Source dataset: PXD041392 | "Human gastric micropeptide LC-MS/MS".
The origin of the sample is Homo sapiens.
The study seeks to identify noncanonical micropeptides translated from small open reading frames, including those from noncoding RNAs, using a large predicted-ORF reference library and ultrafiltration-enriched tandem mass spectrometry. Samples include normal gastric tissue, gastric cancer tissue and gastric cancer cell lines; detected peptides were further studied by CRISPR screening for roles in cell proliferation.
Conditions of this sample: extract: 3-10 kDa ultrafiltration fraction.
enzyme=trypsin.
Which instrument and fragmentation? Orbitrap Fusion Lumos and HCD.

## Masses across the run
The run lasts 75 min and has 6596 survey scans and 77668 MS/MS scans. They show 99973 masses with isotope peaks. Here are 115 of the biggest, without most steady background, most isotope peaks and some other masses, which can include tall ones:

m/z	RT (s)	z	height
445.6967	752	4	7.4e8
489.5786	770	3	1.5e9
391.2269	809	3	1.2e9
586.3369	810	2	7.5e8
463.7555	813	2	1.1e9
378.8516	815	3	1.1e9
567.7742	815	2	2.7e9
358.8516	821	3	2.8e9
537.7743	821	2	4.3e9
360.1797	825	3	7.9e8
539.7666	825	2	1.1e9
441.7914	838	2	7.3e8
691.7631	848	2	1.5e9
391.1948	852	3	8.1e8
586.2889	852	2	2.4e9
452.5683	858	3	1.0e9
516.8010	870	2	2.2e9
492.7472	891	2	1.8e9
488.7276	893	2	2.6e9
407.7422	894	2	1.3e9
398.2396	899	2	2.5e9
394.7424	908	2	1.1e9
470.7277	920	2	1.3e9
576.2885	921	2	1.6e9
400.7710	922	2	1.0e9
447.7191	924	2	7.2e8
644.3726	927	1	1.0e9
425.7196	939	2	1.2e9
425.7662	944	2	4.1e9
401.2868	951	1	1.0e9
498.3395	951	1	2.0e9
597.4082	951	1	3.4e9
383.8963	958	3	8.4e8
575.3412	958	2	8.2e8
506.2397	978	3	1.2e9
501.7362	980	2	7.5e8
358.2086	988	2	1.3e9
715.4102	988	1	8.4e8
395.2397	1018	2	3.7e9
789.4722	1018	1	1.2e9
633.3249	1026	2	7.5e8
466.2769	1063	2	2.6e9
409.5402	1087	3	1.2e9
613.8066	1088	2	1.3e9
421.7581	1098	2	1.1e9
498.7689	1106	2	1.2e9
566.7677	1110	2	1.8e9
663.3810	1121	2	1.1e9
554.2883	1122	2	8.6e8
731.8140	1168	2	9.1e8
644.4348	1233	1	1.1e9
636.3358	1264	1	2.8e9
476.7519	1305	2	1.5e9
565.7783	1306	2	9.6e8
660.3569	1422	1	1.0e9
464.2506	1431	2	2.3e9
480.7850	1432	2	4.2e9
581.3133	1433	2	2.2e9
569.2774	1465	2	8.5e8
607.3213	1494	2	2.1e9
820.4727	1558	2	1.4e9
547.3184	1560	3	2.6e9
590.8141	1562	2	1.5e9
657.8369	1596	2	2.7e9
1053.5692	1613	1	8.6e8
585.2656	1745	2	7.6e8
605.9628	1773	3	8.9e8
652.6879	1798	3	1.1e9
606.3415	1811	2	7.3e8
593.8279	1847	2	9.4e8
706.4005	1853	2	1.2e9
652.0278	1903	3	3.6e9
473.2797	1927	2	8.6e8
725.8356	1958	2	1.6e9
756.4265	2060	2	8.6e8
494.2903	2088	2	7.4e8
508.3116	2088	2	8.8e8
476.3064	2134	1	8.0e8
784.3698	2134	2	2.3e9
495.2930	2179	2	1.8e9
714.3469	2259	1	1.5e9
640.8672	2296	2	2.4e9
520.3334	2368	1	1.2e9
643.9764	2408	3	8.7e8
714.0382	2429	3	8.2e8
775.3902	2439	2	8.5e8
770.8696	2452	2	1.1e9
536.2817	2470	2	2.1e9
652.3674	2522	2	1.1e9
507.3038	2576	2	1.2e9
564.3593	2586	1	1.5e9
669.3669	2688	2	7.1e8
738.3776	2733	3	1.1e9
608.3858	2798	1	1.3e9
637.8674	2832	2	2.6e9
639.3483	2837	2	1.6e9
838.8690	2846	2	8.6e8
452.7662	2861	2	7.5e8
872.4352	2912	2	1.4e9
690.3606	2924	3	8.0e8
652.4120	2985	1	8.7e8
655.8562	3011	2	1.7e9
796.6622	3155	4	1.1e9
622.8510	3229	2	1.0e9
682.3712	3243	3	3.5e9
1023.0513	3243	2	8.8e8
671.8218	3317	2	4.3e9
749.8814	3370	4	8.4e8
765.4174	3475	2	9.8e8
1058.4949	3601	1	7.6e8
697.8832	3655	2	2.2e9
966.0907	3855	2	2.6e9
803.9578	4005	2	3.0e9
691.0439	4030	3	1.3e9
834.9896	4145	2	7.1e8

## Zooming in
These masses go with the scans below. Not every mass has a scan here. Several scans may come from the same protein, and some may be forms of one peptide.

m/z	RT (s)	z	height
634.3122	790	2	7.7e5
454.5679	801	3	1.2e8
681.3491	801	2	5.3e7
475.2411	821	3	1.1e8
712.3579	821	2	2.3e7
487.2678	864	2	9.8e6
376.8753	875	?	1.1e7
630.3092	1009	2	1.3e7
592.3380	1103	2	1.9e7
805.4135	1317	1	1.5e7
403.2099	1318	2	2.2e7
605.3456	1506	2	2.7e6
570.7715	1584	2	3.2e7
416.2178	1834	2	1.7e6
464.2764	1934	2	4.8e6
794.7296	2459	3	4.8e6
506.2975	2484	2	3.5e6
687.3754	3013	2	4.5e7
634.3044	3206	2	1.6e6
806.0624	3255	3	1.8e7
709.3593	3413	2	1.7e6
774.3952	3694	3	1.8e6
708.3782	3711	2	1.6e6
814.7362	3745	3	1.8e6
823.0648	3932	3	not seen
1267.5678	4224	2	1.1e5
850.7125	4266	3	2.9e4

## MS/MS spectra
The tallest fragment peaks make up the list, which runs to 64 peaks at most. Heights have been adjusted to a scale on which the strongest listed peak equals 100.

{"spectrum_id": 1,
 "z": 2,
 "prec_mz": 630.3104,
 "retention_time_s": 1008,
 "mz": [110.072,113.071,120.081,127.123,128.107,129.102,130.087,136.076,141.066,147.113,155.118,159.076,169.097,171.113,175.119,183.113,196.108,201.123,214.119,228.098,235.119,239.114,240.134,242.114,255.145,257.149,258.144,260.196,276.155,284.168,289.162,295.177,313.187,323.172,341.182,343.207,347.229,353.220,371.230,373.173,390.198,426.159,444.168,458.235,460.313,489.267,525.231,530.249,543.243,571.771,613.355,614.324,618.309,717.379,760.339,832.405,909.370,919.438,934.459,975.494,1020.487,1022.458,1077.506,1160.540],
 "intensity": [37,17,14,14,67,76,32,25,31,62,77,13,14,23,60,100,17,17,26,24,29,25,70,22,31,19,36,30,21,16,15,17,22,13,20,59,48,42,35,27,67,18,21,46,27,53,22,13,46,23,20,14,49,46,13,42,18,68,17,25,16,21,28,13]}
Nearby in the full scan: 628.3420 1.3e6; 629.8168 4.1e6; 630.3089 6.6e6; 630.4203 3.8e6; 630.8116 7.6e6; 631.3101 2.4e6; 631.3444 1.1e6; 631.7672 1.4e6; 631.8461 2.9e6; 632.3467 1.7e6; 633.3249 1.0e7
ID: [Delta:H(2)C(2)]-VGGTSDVEVNEK
Chance of being right: 85%
Peak labels:
y1 +K 147.113
y2 +E 276.155
y3 +N 390.198
y4 +V 489.267
y5 +E 618.309
y6 +V 717.379
y7 +D 832.405
y8 +S 919.438
y9 +T 1020.487
y10 +G 1077.506
b2 +[Delta:H(2)C(2)]-VG 183.113
b3 +G 240.134
b4 +T 341.182
b6 +SD 543.243
y1-H2O 129.102
y1-NH3 130.087
y2-H2O 258.144
y3-NH3 373.173
y10-H2O^2 530.249
b4-H2O 323.172
b6-H2O 525.231
a2 155.118
a4 313.187
internal-GT-H2O 141.066
internal-GT 159.076
internal-VN 214.119

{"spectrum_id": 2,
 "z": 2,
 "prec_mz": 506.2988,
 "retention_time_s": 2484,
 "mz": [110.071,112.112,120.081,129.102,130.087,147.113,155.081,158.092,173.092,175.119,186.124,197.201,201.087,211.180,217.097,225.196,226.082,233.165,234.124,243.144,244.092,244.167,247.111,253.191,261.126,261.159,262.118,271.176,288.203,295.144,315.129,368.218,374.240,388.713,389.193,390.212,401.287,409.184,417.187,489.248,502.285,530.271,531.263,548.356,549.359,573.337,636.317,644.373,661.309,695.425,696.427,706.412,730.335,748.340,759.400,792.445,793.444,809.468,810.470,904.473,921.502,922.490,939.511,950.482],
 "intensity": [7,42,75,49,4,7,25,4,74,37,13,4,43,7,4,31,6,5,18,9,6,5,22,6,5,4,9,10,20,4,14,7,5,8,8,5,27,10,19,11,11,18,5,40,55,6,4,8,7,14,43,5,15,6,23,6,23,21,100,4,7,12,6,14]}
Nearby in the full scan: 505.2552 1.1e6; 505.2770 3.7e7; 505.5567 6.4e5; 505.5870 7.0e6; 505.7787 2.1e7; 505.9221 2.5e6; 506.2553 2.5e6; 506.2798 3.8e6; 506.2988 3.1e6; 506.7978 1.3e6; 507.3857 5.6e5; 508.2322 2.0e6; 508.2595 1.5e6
ID: [Delta:H(2)C(2)]-ILDAAGANLK
Chance of being right: 35%
Peak labels:
y1 +K 147.113
y3 +NL 374.240
y6 +AGA 573.337
y7 +A 644.373
y8 +D 759.400
b2 +[Delta:H(2)C(2)]-IL 253.191
b3 +D 368.218
y1-H2O 129.102
y1-NH3 130.087
a1 112.112
a2 225.196

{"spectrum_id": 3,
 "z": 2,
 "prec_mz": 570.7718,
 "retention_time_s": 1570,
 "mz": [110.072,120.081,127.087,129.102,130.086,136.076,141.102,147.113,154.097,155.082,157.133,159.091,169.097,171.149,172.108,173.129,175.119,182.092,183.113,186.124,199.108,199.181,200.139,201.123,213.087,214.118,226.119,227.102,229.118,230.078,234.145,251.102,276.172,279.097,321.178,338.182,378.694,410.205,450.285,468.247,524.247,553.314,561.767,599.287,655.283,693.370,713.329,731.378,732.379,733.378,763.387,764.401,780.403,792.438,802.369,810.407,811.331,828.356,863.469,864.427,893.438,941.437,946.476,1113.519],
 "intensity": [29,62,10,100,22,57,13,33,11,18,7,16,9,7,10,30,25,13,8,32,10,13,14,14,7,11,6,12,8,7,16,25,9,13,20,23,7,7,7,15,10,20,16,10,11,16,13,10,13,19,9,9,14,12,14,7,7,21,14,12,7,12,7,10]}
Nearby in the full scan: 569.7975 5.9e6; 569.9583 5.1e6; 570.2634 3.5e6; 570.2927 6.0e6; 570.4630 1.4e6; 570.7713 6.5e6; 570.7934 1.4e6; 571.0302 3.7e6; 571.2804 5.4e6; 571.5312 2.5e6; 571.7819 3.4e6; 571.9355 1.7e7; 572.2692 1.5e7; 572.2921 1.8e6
ID: QALDNMFSSK
Chance of being right: 99%
Peak labels:
y1 +K 147.113
y2 +S 234.145
y3 +S 321.178
y4 +F 468.247
y5 +M 599.287
y6 +N 713.329
y7 +D 828.356
y8 +L 941.437
y1-H2O 129.102
y1-NH3 130.086
y7-NH3 811.331
b2-H2O 182.092
b4-H2O 410.205
b5-H2O 524.247
b6-H2O 655.283
a2 172.108
precursor-H2O^2 561.767
imm(F) 120.081

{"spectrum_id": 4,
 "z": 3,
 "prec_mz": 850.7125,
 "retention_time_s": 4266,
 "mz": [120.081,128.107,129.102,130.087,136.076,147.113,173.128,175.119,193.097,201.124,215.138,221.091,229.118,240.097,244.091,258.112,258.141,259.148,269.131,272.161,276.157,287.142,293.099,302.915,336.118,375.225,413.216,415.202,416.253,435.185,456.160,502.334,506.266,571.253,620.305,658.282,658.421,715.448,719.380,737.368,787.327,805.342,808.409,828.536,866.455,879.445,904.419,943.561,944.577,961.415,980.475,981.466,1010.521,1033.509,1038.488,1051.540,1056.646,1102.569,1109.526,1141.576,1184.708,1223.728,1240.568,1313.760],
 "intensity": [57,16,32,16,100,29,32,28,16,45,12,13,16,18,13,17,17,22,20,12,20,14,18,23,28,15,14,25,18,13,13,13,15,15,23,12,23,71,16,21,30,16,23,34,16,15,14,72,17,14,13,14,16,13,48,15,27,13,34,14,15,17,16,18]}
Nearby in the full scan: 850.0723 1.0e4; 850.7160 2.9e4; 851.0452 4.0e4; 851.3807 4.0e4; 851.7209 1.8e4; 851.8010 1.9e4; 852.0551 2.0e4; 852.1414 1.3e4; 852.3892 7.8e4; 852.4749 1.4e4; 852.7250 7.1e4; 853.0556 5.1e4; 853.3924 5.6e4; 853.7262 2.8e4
ID: [Delta:H(2)C(2)]-IM[Oxidation]QSSSEVGYDAMAGDFVNMVEK
Chance of being right: 85%
Peak labels:
y1 +K 147.113
y2 +E 276.157
y3 +V 375.225
y4 +M 506.266
y5 +N 620.305
y6 +V 719.380
y7 +F 866.455
y8 +D 981.466
y9 +G 1038.488
y10 +A 1109.526
y11 +M 1240.568
b2 +[Delta:H(2)C(2)]-IM[Oxidation] 287.142
b3 +Q 415.202
b7 805.342
b8 +V 904.419
b9 +G 961.415
y1-H2O 129.102
y1-NH3 130.087
y2-H2O 258.141
b2-H2O 269.131
b5-H2O 571.253
b6-H2O 658.282
b7-H2O 787.327
a2 259.148
internal-GY-CO 193.097
internal-EV-CO 201.124
internal-GY 221.091
internal-EV 229.118
internal-AGD 244.091
internal-GYD 336.118
internal-VGYD 435.185
imm(F) 120.081
imm(Y) 136.076

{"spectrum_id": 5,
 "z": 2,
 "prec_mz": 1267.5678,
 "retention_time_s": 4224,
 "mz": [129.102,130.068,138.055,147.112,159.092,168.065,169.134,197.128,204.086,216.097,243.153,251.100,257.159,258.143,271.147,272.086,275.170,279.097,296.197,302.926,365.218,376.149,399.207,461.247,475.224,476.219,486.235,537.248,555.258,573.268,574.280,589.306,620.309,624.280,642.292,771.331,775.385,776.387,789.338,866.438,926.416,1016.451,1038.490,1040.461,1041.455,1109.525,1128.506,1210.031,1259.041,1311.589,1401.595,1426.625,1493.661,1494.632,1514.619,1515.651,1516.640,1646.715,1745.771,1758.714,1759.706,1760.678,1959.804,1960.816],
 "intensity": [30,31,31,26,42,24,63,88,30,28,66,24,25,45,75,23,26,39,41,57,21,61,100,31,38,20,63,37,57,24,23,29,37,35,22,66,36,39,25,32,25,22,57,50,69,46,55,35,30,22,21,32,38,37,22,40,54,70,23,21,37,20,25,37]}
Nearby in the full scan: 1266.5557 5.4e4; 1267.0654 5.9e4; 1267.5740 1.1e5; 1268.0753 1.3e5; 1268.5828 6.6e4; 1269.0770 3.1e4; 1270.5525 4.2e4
Relative to scan 4, the neutral mass is about 15.99 Da lighter. Recurring here: that scan's y1, y5, y7, y9 and y10. Shifted by that mass: that scan's b2 to 271.147, b3 to 399.207, b7 to 789.338.
ID: [Delta:H(2)C(2)]-IMQSSSEVGYDAMAGDFVNMVEK
Chance of being right: 90%
Peak labels:
y1 +K 147.112
y5 620.309
y7 +FV 866.438
y9 +GD 1038.490
y10 +A 1109.525
y12 +AM 1311.589
y13 +D 1426.625
y15 +GY 1646.715
y16 +V 1745.771
b2 +[Delta:H(2)C(2)]-IM 271.147
b3 +Q 399.207
b4 +S 486.235
b5 +S 573.268
b7 +SE 789.338
y1-H2O 129.102
y2-H2O 258.143
b5-H2O 555.258
b6-H2O 642.292
b7-H2O 771.331
a2 243.153
precursor-NH3^2 1259.041

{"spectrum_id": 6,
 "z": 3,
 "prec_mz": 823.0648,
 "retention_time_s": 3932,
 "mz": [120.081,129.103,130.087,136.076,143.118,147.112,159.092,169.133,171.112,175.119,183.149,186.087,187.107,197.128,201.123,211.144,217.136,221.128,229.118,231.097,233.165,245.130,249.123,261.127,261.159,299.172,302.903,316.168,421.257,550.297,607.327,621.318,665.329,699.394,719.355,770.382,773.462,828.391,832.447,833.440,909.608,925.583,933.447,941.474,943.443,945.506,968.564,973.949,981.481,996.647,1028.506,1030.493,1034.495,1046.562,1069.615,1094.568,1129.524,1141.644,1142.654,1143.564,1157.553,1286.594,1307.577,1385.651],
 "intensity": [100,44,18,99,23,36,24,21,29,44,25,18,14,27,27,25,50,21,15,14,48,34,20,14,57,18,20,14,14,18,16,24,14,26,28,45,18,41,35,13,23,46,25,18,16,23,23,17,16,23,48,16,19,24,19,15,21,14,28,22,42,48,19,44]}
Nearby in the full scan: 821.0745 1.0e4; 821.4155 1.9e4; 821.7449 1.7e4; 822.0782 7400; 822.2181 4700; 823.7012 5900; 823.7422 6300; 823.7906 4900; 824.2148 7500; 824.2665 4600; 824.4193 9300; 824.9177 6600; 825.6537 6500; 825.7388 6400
ID: IPFYGSYTEMDPVIIASEGVEK, carrying a sodium ion in place of a proton (+21.982 Da) at an undetermined site
Chance of being right: 40%
Peak labels:
y1 +K 147.112
y7 719.355
y8 +I 832.447
y11 +PVI 1141.644
y18^2 973.949
b2 +IP 211.144
b6 665.329
b7 +Y 828.391
y1-H2O 129.103
y1-NH3 130.087
a2 183.149
imm(F) 120.081
imm(Y) 136.076

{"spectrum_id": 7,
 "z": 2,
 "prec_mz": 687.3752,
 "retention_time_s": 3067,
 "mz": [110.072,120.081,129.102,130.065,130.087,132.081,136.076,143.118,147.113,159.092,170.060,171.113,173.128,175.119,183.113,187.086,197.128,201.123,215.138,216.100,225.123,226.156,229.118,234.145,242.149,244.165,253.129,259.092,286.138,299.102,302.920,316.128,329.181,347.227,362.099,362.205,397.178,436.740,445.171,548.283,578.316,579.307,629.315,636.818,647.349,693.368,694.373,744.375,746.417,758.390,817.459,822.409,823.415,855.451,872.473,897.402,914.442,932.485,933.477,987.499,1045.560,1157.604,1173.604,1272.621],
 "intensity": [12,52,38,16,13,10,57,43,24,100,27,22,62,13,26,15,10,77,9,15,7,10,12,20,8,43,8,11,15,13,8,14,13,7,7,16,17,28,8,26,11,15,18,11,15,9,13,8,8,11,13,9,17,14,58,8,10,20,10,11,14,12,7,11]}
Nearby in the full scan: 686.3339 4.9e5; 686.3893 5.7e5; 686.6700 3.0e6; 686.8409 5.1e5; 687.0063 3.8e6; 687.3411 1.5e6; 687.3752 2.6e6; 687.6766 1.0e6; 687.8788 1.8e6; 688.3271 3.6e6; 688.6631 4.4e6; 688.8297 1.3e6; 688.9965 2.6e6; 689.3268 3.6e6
ID: SIQLDGLVWGASK
Chance of being right: 99%
Peak labels:
y1 +K 147.113
y2 +S 234.145
y4 +GA 362.205
y5 +W 548.283
y6 +V 647.349
y8 +GL 817.459
y9 +D 932.485
y10 +L 1045.560
b2 +SI 201.123
b3 +Q 329.181
y1-H2O 129.102
y1-NH3 130.087
y11-H2O^2 578.316
b2-H2O 183.113
a2 173.128
internal-GAS 216.100
internal-LDG 286.138
imm(W) 159.092

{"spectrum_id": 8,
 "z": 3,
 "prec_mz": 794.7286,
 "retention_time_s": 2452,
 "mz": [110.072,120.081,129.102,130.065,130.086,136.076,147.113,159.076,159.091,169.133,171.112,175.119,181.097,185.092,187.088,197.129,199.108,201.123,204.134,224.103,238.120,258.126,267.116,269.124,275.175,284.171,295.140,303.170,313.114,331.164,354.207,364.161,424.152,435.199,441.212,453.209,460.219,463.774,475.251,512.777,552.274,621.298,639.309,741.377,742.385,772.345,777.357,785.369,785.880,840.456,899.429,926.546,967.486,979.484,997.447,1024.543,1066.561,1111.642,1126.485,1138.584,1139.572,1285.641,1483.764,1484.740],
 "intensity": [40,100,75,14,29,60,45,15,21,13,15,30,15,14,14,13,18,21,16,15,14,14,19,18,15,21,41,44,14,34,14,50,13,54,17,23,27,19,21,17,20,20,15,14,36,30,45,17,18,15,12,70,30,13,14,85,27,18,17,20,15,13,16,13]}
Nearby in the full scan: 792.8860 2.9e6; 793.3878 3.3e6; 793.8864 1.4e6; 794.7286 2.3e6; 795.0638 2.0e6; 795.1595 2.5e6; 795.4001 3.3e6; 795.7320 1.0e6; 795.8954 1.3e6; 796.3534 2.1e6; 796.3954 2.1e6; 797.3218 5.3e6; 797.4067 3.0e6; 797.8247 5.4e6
ID: [Delta:H(2)C(2)]-GGPGSAVSPYPTFNPSSDVAALHK
Chance of being right: 90%
Peak labels:
y1 +K 147.113
y2 +H 284.171
y8 840.456
y10 +PS 1024.543
y10^2 512.777
y11 +N 1138.584
y12 +F 1285.641
y14 +PT 1483.764
y14^2 742.385
b3 +[Delta:H(2)C(2)]-GGP 238.120
b4 +G 295.140
b6 +SA 453.209
b7 +V 552.274
b8 +S 639.309
b10 +PY 899.429
y1-H2O 129.102
y1-NH3 130.086
b5-H2O 364.161
b6-H2O 435.199
b8-H2O 621.298
internal-SA 159.076
internal-AV 171.112
internal-PT-H2O 181.097
internal-SP 185.092
internal-PT 199.108
internal-PTFN 460.219
imm(H) 110.072
imm(F) 120.081
imm(Y) 136.076

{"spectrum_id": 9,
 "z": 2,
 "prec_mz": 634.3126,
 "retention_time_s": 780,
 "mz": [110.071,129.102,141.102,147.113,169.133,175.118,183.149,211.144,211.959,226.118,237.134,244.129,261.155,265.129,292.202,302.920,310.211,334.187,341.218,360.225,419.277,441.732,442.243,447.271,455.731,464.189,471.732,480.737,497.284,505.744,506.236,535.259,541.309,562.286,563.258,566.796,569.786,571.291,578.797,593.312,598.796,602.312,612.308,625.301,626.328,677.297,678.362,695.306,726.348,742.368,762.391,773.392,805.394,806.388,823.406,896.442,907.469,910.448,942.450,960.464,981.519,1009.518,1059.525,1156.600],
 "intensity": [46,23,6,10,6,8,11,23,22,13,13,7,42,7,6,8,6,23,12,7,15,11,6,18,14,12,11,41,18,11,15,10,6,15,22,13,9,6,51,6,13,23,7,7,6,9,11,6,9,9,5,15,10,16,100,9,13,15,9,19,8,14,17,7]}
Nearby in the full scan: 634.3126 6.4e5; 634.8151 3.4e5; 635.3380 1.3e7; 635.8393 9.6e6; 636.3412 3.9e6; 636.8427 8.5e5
ID: APQTQHVSPM[Oxidation]R
Chance of being right: 30%
Peak labels:
y1 +R 175.118
y4 +SPM[Oxidation] 506.236
y6 +HV 742.368
y10^2 598.796
b7 762.391
y4-CH4SO 442.243
y5-CH4SO 541.309
y8-CH4SO 907.469
y10-CH4SO^2 566.796
a2 141.102
precursor-CH4SO^2 602.312
imm(H) 110.071

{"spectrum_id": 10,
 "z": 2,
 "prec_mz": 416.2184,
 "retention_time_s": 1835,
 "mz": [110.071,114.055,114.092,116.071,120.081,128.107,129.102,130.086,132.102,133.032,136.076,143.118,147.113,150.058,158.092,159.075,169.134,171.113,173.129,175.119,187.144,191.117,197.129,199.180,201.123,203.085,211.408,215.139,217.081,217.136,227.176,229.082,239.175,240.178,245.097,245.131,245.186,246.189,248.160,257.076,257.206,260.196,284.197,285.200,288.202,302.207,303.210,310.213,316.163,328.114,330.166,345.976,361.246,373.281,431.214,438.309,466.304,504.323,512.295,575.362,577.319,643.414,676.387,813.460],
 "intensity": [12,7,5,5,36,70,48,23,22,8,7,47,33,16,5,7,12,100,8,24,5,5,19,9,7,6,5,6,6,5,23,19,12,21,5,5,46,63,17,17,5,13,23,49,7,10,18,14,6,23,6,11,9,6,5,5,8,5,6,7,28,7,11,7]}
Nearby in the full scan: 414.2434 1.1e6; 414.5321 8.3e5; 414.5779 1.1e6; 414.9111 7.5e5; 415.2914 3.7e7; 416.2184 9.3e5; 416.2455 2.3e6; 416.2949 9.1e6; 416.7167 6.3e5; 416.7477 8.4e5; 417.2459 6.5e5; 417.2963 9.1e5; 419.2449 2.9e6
ID: [Delta:H(2)C(2)]-DDAMLLK
Chance of being right: 35%
Peak labels:
y1 +K 147.113
y2 +L 260.196
y3 +L 373.281
y4 +M 504.323
y5 +A 575.362
b2 +[Delta:H(2)C(2)]-DD 257.076
b3 +A 328.114
y1-H2O 129.102
y1-NH3 130.086
a1 114.055
a2 229.082

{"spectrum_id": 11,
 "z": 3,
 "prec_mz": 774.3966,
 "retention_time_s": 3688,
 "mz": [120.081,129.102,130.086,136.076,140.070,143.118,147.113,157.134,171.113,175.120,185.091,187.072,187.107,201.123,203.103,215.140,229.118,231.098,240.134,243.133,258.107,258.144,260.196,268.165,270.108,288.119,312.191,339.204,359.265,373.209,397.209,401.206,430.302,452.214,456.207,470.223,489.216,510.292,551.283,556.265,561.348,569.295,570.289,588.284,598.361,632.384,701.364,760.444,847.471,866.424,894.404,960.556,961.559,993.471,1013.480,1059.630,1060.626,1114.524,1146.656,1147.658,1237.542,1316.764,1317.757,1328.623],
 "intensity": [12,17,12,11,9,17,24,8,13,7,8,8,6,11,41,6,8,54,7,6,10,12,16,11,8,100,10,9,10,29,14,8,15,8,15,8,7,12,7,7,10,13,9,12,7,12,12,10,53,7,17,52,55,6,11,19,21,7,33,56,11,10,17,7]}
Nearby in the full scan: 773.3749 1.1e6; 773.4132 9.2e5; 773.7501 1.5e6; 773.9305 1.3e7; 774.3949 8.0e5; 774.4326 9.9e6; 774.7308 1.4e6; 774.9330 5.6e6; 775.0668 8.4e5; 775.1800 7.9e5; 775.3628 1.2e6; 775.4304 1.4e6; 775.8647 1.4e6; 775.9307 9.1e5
ID: [Delta:H(2)C(2)]-IQEIIEQLDVTTSEYEKEK
Chance of being right: 40%
Peak labels:
y1 +K 147.113
y8 1013.480
y9 +T 1114.524
y11 +DV 1328.623
b2 +[Delta:H(2)C(2)]-IQ 268.165
b3 +E 397.209
b4 +I 510.292
y1-H2O 129.102
y1-NH3 130.086
y2-H2O 258.144
imm(Y) 136.076

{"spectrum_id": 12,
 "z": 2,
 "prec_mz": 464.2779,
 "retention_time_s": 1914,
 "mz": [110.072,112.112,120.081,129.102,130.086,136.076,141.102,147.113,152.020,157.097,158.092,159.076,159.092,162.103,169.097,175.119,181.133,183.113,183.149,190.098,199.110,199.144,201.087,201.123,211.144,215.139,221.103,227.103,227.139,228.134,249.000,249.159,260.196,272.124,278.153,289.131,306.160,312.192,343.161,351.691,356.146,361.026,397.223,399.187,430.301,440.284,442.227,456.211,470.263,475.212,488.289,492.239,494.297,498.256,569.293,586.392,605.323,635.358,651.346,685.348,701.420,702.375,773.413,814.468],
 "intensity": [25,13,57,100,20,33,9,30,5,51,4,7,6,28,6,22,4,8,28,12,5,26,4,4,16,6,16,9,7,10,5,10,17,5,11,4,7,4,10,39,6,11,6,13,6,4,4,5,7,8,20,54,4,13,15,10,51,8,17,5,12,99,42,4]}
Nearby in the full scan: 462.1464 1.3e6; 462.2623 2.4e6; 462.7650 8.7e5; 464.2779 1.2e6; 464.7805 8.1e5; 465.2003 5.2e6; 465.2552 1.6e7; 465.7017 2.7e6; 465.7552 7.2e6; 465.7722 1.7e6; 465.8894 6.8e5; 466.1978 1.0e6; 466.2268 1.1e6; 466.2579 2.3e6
ID: [Delta:H(2)C(2)]-LSDGVAVLK
Chance of being right: 85%
Peak labels:
y1 +K 147.113
y2 +L 260.196
y4 +AV 430.301
y6 +GV 586.392
y7 +D 701.420
b2 +[Delta:H(2)C(2)]-LS 227.139
b4 +DG 399.187
b5 +V 498.256
b6 +A 569.293
y1-H2O 129.102
y1-NH3 130.086
a1 112.112
a2 199.144
a5 470.263

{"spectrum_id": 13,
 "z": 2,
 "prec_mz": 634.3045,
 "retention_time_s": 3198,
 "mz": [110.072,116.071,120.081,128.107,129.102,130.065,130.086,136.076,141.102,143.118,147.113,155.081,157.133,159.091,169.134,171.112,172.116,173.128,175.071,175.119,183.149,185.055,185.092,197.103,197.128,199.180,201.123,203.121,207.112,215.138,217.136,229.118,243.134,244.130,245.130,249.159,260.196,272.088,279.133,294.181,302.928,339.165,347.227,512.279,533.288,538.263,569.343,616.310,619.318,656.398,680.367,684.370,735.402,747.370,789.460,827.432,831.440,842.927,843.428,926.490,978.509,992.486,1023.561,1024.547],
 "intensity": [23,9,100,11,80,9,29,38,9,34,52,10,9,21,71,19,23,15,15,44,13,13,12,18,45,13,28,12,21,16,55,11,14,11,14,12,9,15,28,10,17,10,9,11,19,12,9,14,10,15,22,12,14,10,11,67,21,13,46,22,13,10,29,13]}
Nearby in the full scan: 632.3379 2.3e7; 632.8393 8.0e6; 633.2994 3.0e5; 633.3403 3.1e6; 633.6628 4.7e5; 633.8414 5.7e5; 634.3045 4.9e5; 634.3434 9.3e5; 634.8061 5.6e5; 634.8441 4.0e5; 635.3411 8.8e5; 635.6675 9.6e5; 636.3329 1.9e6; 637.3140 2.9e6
ID: DSSFFDKFFK
Chance of being right: 99%
Peak labels:
y1 +K 147.113
y2 +F 294.181
y4 +KF 569.343
y5 +D 684.370
y6 +F 831.440
y7 +F 978.509
y1-H2O 129.102
y1-NH3 130.086
b2-H2O 185.055
b3-H2O 272.088
a2 175.071
internal-FFDK 538.263
imm(F) 120.081

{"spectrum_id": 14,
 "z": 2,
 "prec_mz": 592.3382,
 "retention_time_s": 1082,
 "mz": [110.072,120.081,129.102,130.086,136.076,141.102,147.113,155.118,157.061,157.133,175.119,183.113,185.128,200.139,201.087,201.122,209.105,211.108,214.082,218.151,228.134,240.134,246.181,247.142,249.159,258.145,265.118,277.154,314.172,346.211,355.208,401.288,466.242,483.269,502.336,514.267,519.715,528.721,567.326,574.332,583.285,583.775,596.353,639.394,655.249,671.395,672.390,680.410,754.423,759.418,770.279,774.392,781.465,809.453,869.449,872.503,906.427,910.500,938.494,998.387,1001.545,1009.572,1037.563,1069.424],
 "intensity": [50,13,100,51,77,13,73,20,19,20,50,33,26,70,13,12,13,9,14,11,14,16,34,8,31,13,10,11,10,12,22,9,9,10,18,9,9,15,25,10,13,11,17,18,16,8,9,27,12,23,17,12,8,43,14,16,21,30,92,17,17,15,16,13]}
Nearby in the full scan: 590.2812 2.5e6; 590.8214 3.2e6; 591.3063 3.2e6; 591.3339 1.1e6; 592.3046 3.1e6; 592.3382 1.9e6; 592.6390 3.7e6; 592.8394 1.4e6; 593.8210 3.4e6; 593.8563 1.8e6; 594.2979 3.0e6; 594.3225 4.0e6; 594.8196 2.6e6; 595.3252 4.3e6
ID: RLPEAIEEVK
Chance of being right: 99%
Peak labels:
y1 +K 147.113
y2 +V 246.181
b5 567.326
b6 +I 680.410
b7 +E 809.453
b8 +E 938.494
b9 +V 1037.563
y1-H2O 129.102
y1-NH3 130.086
a8 910.500
a9 1009.572
internal-EAI 314.172

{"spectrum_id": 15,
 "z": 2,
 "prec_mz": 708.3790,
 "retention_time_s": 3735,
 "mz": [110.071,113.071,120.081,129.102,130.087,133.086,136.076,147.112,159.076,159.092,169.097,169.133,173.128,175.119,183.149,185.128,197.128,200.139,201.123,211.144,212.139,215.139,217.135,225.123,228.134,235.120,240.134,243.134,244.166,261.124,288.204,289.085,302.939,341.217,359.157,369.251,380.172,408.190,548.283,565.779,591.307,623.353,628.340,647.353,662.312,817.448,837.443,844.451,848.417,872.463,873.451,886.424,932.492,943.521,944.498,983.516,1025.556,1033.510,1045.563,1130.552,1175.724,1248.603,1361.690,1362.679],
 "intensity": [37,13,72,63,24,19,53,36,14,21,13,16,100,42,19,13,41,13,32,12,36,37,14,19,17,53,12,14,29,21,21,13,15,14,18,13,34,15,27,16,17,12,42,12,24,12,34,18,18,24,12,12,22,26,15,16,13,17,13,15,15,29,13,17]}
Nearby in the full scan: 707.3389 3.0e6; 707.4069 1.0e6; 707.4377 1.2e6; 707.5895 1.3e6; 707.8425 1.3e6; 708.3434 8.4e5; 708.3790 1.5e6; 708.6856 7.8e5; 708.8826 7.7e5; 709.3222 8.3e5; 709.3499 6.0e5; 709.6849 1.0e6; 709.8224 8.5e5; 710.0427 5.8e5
Relative to scan 7, the neutral mass is about 42.01 Da heavier. Recurring here: scan 7's y1, y5, y6, y8, y9 and y10. Shifted by that mass: that scan's b2 to 243.134.
ID: [Acetyl]-SIQLDGLVWGASK
Chance of being right: 75%
Peak labels:
y1 +K 147.112
y5 548.283
y6 +V 647.353
y8 +GL 817.448
y9 +D 932.492
y10 +L 1045.563
b2 +[Acetyl]-SI 243.134
y1-H2O 129.102
y1-NH3 130.087
b2-H2O 225.123
a2 215.139
imm(W) 159.092

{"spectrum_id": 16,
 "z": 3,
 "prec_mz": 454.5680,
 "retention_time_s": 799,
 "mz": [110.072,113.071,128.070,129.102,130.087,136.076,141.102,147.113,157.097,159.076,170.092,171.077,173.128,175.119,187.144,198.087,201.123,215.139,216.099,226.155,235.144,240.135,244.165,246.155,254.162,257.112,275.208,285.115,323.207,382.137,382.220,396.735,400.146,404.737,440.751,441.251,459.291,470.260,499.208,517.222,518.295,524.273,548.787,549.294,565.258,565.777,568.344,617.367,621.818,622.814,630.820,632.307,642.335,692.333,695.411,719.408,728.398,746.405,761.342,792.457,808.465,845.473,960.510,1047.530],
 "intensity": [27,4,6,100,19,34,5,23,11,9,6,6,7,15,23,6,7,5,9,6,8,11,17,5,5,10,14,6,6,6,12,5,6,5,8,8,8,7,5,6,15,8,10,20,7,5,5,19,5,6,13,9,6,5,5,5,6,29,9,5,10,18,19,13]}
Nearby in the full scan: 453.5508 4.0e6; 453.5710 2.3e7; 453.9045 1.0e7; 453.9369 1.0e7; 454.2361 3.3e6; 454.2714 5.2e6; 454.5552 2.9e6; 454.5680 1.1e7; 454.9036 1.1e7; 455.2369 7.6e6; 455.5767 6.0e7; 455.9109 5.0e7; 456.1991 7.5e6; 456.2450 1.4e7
ID: VGGTSDVEVNEKK
Chance of being right: 99%
Peak labels:
y1 +K 147.113
y2 +K 275.208
y4 +NE 518.295
y5 +V 617.367
y6 +E 746.405
y7 +V 845.473
y8 +D 960.510
y9 +S 1047.530
y9^2 524.273
b2 +VG 157.097
b6 517.222
y1-NH3 130.087
y6-H2O 728.398
y12-H2O^2 622.814
b6-H2O 499.208
a2 129.102
internal-GT 159.076
internal-GGT-H2O 198.087
internal-GGT 216.099

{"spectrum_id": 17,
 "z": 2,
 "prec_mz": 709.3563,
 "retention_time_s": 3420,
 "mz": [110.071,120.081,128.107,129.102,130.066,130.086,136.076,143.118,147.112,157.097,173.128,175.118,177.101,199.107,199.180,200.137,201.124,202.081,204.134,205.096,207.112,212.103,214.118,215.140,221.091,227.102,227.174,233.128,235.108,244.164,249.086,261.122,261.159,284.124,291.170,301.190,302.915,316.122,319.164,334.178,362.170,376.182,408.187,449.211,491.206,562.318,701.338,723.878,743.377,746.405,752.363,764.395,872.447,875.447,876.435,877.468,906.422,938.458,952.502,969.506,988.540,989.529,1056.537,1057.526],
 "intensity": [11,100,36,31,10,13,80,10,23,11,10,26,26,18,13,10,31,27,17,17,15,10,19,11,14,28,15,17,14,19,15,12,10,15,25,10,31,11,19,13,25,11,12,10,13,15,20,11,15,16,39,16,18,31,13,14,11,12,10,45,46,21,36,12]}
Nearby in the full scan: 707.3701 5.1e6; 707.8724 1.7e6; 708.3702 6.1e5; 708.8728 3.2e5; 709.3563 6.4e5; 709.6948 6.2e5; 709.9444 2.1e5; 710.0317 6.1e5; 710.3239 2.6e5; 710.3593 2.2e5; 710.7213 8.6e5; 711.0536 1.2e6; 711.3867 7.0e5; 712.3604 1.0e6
ID: [Formyl]-GYISPYFINTSK
Chance of being right: 80%
Peak labels:
y1 +K 147.112
y5 562.318
y7 +YF 872.447
y8 +P 969.506
y9 +S 1056.537
b2 +[Formyl]-GY 249.086
b3 +I 362.170
y1-H2O 129.102
y1-NH3 130.086
a2 221.091
a3 334.178
imm(F) 120.081
imm(Y) 136.076

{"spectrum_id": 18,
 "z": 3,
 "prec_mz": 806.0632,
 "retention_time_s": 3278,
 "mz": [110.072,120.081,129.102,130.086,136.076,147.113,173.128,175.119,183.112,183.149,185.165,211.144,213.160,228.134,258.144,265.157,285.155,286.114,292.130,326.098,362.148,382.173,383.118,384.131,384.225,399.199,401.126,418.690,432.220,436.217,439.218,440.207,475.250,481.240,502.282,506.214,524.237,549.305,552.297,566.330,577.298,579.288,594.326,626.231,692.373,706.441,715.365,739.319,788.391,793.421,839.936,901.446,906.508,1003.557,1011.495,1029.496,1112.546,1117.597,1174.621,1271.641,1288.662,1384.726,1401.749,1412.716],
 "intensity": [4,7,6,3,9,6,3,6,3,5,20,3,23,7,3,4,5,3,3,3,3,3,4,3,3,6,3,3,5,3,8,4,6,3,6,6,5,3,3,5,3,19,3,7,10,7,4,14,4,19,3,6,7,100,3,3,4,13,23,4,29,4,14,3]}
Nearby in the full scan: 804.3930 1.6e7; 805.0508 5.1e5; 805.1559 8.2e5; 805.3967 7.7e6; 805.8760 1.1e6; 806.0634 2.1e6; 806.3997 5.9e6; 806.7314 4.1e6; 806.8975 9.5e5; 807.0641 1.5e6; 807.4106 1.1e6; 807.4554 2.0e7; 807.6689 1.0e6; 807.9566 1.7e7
ID: MDHQNIPPLNNLQWYIYEK
Chance of being right: 99%
Peak labels:
y1 +K 147.113
y3 +YE 439.218
y4 +I 552.297
y5 +Y 715.365
y6 +W 901.446
y7 +Q 1029.496
b3 +MDH 384.131
b5 +QN 626.231
b6 +I 739.319
b7^2 +P 418.690
y1-H2O 129.102
y1-NH3 130.086
y2-H2O 258.144
y7-H2O 1011.495
imm(H) 110.072
imm(Y) 136.076

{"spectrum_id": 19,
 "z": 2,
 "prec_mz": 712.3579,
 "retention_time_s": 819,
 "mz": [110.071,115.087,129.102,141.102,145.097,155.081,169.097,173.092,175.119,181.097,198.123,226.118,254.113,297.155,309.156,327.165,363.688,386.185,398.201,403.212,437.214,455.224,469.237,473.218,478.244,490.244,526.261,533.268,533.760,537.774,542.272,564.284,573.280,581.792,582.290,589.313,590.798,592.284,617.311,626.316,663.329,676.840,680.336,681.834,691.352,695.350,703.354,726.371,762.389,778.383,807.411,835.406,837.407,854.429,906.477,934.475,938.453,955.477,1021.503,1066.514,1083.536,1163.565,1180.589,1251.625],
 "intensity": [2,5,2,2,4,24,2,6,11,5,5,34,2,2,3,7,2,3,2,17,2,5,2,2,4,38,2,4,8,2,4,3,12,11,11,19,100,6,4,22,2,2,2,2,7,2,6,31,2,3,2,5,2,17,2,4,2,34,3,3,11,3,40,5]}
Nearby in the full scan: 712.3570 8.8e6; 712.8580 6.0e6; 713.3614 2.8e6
ID: ATAPQTQHVSPMR
Chance of being right: 99%
Peak labels:
y1 +R 175.119
y3 +PM 403.212
y4 +S 490.244
y5 +V 589.313
y6 +H 726.371
y6^2 363.688
y7 +Q 854.429
y8 +T 955.477
y8^2 478.244
y9 +Q 1083.536
y9^2 542.272
y10 +P 1180.589
y10^2 590.798
y11 +A 1251.625
y11^2 626.316
y12^2 +T 676.840
b2 +AT 173.092
b5 +APQ 469.237
b8 +TQH 835.406
b9 +V 934.475
b10 +S 1021.503
y3-NH3 386.185
y4-NH3 473.218
y7-NH3 837.407
y8-NH3 938.453
y9-NH3 1066.514
y9-H2O^2 533.268
y9-NH3^2 533.760
y10-NH3 1163.565
y10-H2O^2 581.792
y10-NH3^2 582.290
y11-H2O^2 617.311
b2-H2O 155.081
b3-H2O 226.118
b7-H2O 680.336
a2 145.097
a8 807.411
a9 906.477
precursor-H2O^2 703.354
internal-AP-CO 141.102
internal-AP 169.097
internal-APQ 297.155
internal-PQT-H2O 309.156
internal-PQT 327.165
internal-TAPQ 398.201
internal-PQTQ 455.224
internal-PQTQH 592.284
internal-PQTQHV 691.352
imm(H) 110.071

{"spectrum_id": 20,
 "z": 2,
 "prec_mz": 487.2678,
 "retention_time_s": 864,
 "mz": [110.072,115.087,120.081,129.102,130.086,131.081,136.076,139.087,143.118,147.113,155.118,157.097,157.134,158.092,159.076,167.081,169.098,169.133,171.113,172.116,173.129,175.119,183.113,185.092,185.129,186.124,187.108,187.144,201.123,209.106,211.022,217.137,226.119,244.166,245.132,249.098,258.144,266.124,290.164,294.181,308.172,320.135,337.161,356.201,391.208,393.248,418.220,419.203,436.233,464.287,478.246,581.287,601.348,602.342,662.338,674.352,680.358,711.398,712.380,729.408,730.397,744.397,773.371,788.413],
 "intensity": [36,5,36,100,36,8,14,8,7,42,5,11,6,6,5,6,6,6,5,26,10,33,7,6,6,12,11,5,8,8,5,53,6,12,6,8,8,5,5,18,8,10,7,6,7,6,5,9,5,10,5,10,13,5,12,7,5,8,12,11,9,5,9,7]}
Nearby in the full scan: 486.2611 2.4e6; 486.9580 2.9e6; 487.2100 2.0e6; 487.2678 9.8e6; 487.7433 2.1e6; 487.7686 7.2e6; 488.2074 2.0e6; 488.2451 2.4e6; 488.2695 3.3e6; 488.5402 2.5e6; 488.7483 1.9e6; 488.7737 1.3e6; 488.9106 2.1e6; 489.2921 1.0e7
ID: MIQHAVFK
Chance of being right: 99%
Peak labels:
y1 +K 147.113
y2 +F 294.181
y3 +V 393.248
y4 +A 464.287
y5 +H 601.348
y6 +Q 729.408
b2 +MI 245.132
b5 +QHA 581.287
b6 +V 680.358
y1-H2O 129.102
y1-NH3 130.086
y6-NH3 712.380
b6-H2O 662.338
a2 217.137
internal-HAV 308.172
internal-QHA 337.161
internal-QHAV 436.233
imm(H) 110.072
imm(F) 120.081

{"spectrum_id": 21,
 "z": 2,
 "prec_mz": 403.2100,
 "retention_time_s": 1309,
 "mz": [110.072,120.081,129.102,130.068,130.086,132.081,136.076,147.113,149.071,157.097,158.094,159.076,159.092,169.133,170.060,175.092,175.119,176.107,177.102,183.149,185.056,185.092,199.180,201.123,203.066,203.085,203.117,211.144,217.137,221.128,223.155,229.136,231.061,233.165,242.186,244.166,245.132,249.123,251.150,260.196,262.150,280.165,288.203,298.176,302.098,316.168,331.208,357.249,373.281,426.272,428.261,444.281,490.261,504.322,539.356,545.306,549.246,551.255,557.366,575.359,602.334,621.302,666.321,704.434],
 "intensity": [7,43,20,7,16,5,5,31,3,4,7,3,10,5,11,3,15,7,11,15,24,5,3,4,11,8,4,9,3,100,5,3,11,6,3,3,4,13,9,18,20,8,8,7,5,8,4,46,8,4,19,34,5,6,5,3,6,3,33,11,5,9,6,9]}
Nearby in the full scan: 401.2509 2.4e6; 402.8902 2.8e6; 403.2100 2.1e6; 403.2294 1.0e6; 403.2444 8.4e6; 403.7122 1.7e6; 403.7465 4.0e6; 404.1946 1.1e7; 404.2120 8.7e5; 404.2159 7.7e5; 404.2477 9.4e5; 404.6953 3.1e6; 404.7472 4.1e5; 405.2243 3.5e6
ID: DDAMLLK
Chance of being right: 99%
Peak labels:
y1 +K 147.113
y2 +L 260.196
y3 +L 373.281
y4 +M 504.322
y5 +A 575.359
b2 +DD 231.061
b3 +A 302.098
y1-H2O 129.102
y1-NH3 130.086
y2-H2O 242.186
a2 203.066
Another precursor seems to contribute: TFISPIK (2+), giving b2 249.123, y3 357.249, y4 444.281, y5 557.366, y6 704.434

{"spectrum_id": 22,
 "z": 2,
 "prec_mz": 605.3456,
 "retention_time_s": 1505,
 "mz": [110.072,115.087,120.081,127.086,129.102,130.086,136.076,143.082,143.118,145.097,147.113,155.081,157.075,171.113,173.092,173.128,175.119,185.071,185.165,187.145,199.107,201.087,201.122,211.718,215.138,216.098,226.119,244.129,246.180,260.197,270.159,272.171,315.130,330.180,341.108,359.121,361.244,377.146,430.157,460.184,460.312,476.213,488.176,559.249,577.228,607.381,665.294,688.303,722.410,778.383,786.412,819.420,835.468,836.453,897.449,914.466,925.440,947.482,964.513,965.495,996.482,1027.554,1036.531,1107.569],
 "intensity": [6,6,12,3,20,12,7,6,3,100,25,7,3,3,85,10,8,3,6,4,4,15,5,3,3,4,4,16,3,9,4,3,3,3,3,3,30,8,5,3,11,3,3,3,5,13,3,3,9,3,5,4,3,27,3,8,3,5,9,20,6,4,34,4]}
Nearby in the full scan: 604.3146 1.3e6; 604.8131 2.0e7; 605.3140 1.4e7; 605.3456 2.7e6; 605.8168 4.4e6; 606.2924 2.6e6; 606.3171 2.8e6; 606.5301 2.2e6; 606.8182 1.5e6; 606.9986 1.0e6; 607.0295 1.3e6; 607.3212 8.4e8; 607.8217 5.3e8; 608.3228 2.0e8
ID: [Delta:H(2)C(2)]-RLPEAIEEVK
Chance of being right: 40%
Peak labels:
y1 +K 147.113
y2 +V 246.180
y8 914.466
y9 +L 1027.554
b7 835.468
b8 +E 964.513
y1-H2O 129.102
y1-NH3 130.086
y8-NH3 897.449
b8-NH3 947.482

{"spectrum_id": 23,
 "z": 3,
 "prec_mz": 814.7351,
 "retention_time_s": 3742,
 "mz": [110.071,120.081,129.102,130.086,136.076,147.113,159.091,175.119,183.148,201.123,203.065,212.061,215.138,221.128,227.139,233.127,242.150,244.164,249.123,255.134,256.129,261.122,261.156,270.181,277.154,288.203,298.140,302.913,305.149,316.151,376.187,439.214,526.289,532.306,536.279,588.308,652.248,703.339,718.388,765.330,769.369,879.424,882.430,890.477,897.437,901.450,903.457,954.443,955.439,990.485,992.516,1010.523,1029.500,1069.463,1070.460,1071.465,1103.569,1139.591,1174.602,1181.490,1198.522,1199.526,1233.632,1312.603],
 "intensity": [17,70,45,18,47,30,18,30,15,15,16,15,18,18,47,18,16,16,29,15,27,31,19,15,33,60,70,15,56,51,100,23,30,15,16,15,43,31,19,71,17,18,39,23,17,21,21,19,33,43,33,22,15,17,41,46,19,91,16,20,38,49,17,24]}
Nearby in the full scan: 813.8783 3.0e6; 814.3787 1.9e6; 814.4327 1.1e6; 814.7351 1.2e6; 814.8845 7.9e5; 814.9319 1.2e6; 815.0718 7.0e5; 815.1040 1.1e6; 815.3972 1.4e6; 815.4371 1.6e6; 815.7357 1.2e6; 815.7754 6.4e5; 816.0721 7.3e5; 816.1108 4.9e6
ID: [Delta:H(2)C(2)]-MDHQNIPPLNNLQWYIYEK
Chance of being right: 40%
Peak labels:
y1 +K 147.113
y3 +YE 439.214
y6 +WYI 901.450
y7 +Q 1029.500
b5 652.248
b6 +I 765.330
y1-H2O 129.102
y1-NH3 130.086
imm(H) 110.071
imm(Y) 136.076
imm(W) 159.091

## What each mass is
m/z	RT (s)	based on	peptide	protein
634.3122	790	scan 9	APQTQHVSPM[Oxidation]R (only a guess)	EEF1D, if the peptide is right
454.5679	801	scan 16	VGGTSDVEVNEKK	HSPD1
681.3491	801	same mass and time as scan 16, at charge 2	VGGTSDVEVNEKK	HSPD1
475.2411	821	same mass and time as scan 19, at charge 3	ATAPQTQHVSPMR	EEF1D
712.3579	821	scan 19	ATAPQTQHVSPMR	EEF1D
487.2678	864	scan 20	MIQHAVFK	SRP54
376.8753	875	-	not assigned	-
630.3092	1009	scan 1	[Delta:H(2)C(2)]-VGGTSDVEVNEK	HSPD1
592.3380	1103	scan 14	RLPEAIEEVK	GRHPR
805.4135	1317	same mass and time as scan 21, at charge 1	DDAMLLK	HSPD1
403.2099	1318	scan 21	DDAMLLK	HSPD1
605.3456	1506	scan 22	[Delta:H(2)C(2)]-RLPEAIEEVK (only a guess)	GRHPR, if the peptide is right
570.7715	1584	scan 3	QALDNMFSSK	GKN2
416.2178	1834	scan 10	[Delta:H(2)C(2)]-DDAMLLK (only a guess)	HSPD1, if the peptide is right
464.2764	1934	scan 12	[Delta:H(2)C(2)]-LSDGVAVLK	HSPD1
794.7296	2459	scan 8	[Delta:H(2)C(2)]-GGPGSAVSPYPTFNPSSDVAALHK	ANXA1
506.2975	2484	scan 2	[Delta:H(2)C(2)]-ILDAAGANLK (only a guess)	GRHPR, if the peptide is right
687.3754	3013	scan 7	SIQLDGLVWGASK	EEF1D
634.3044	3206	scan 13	DSSFFDKFFK	BCAS1
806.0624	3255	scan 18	MDHQNIPPLNNLQWYIYEK	GKN2
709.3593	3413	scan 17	[Formyl]-GYISPYFINTSK (uncertain)	HSPD1, if the peptide is right
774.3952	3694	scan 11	[Delta:H(2)C(2)]-IQEIIEQLDVTTSEYEKEK (only a guess)	HSPD1, if the peptide is right
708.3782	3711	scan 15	[Acetyl]-SIQLDGLVWGASK (uncertain)	EEF1D, if the peptide is right
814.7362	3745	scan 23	[Delta:H(2)C(2)]-MDHQNIPPLNNLQWYIYEK (only a guess)	GKN2, if the peptide is right
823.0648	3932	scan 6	IPFYGSYTEMDPVIIASEGVEK with a sodium ion in place of a proton (+21.982 Da) (unlocalised) (only a guess)	SRP54, if the peptide is right
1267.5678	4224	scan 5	[Delta:H(2)C(2)]-IMQSSSEVGYDAMAGDFVNMVEK	HSPD1
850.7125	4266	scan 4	[Delta:H(2)C(2)]-IM[Oxidation]QSSSEVGYDAMAGDFVNMVEK	HSPD1

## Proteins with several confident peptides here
- Scans 1, 4, 5, 12, 16 and 21: 5 peptides of 60 kDa heat shock protein, mitochondrial (HSPD1, P10809). These scans cover residues 353-359, 397-418 and 494-516 of its 573 residues. Scans 10, 11 and 17 may belong here too.
- Scans 3 and 18: 2 peptides of Gastrokine-2 (GKN2, Q86XP6). These scans cover residues 86-114 of its 184 residues. Scan 23 may belong here too.
- Scans 7 and 19: 2 peptides of Elongation factor 1-delta (EEF1D, P29692). These scans cover residues 124-136 and 220-232 of its 281 residues. Scans 9 and 15 may belong here too.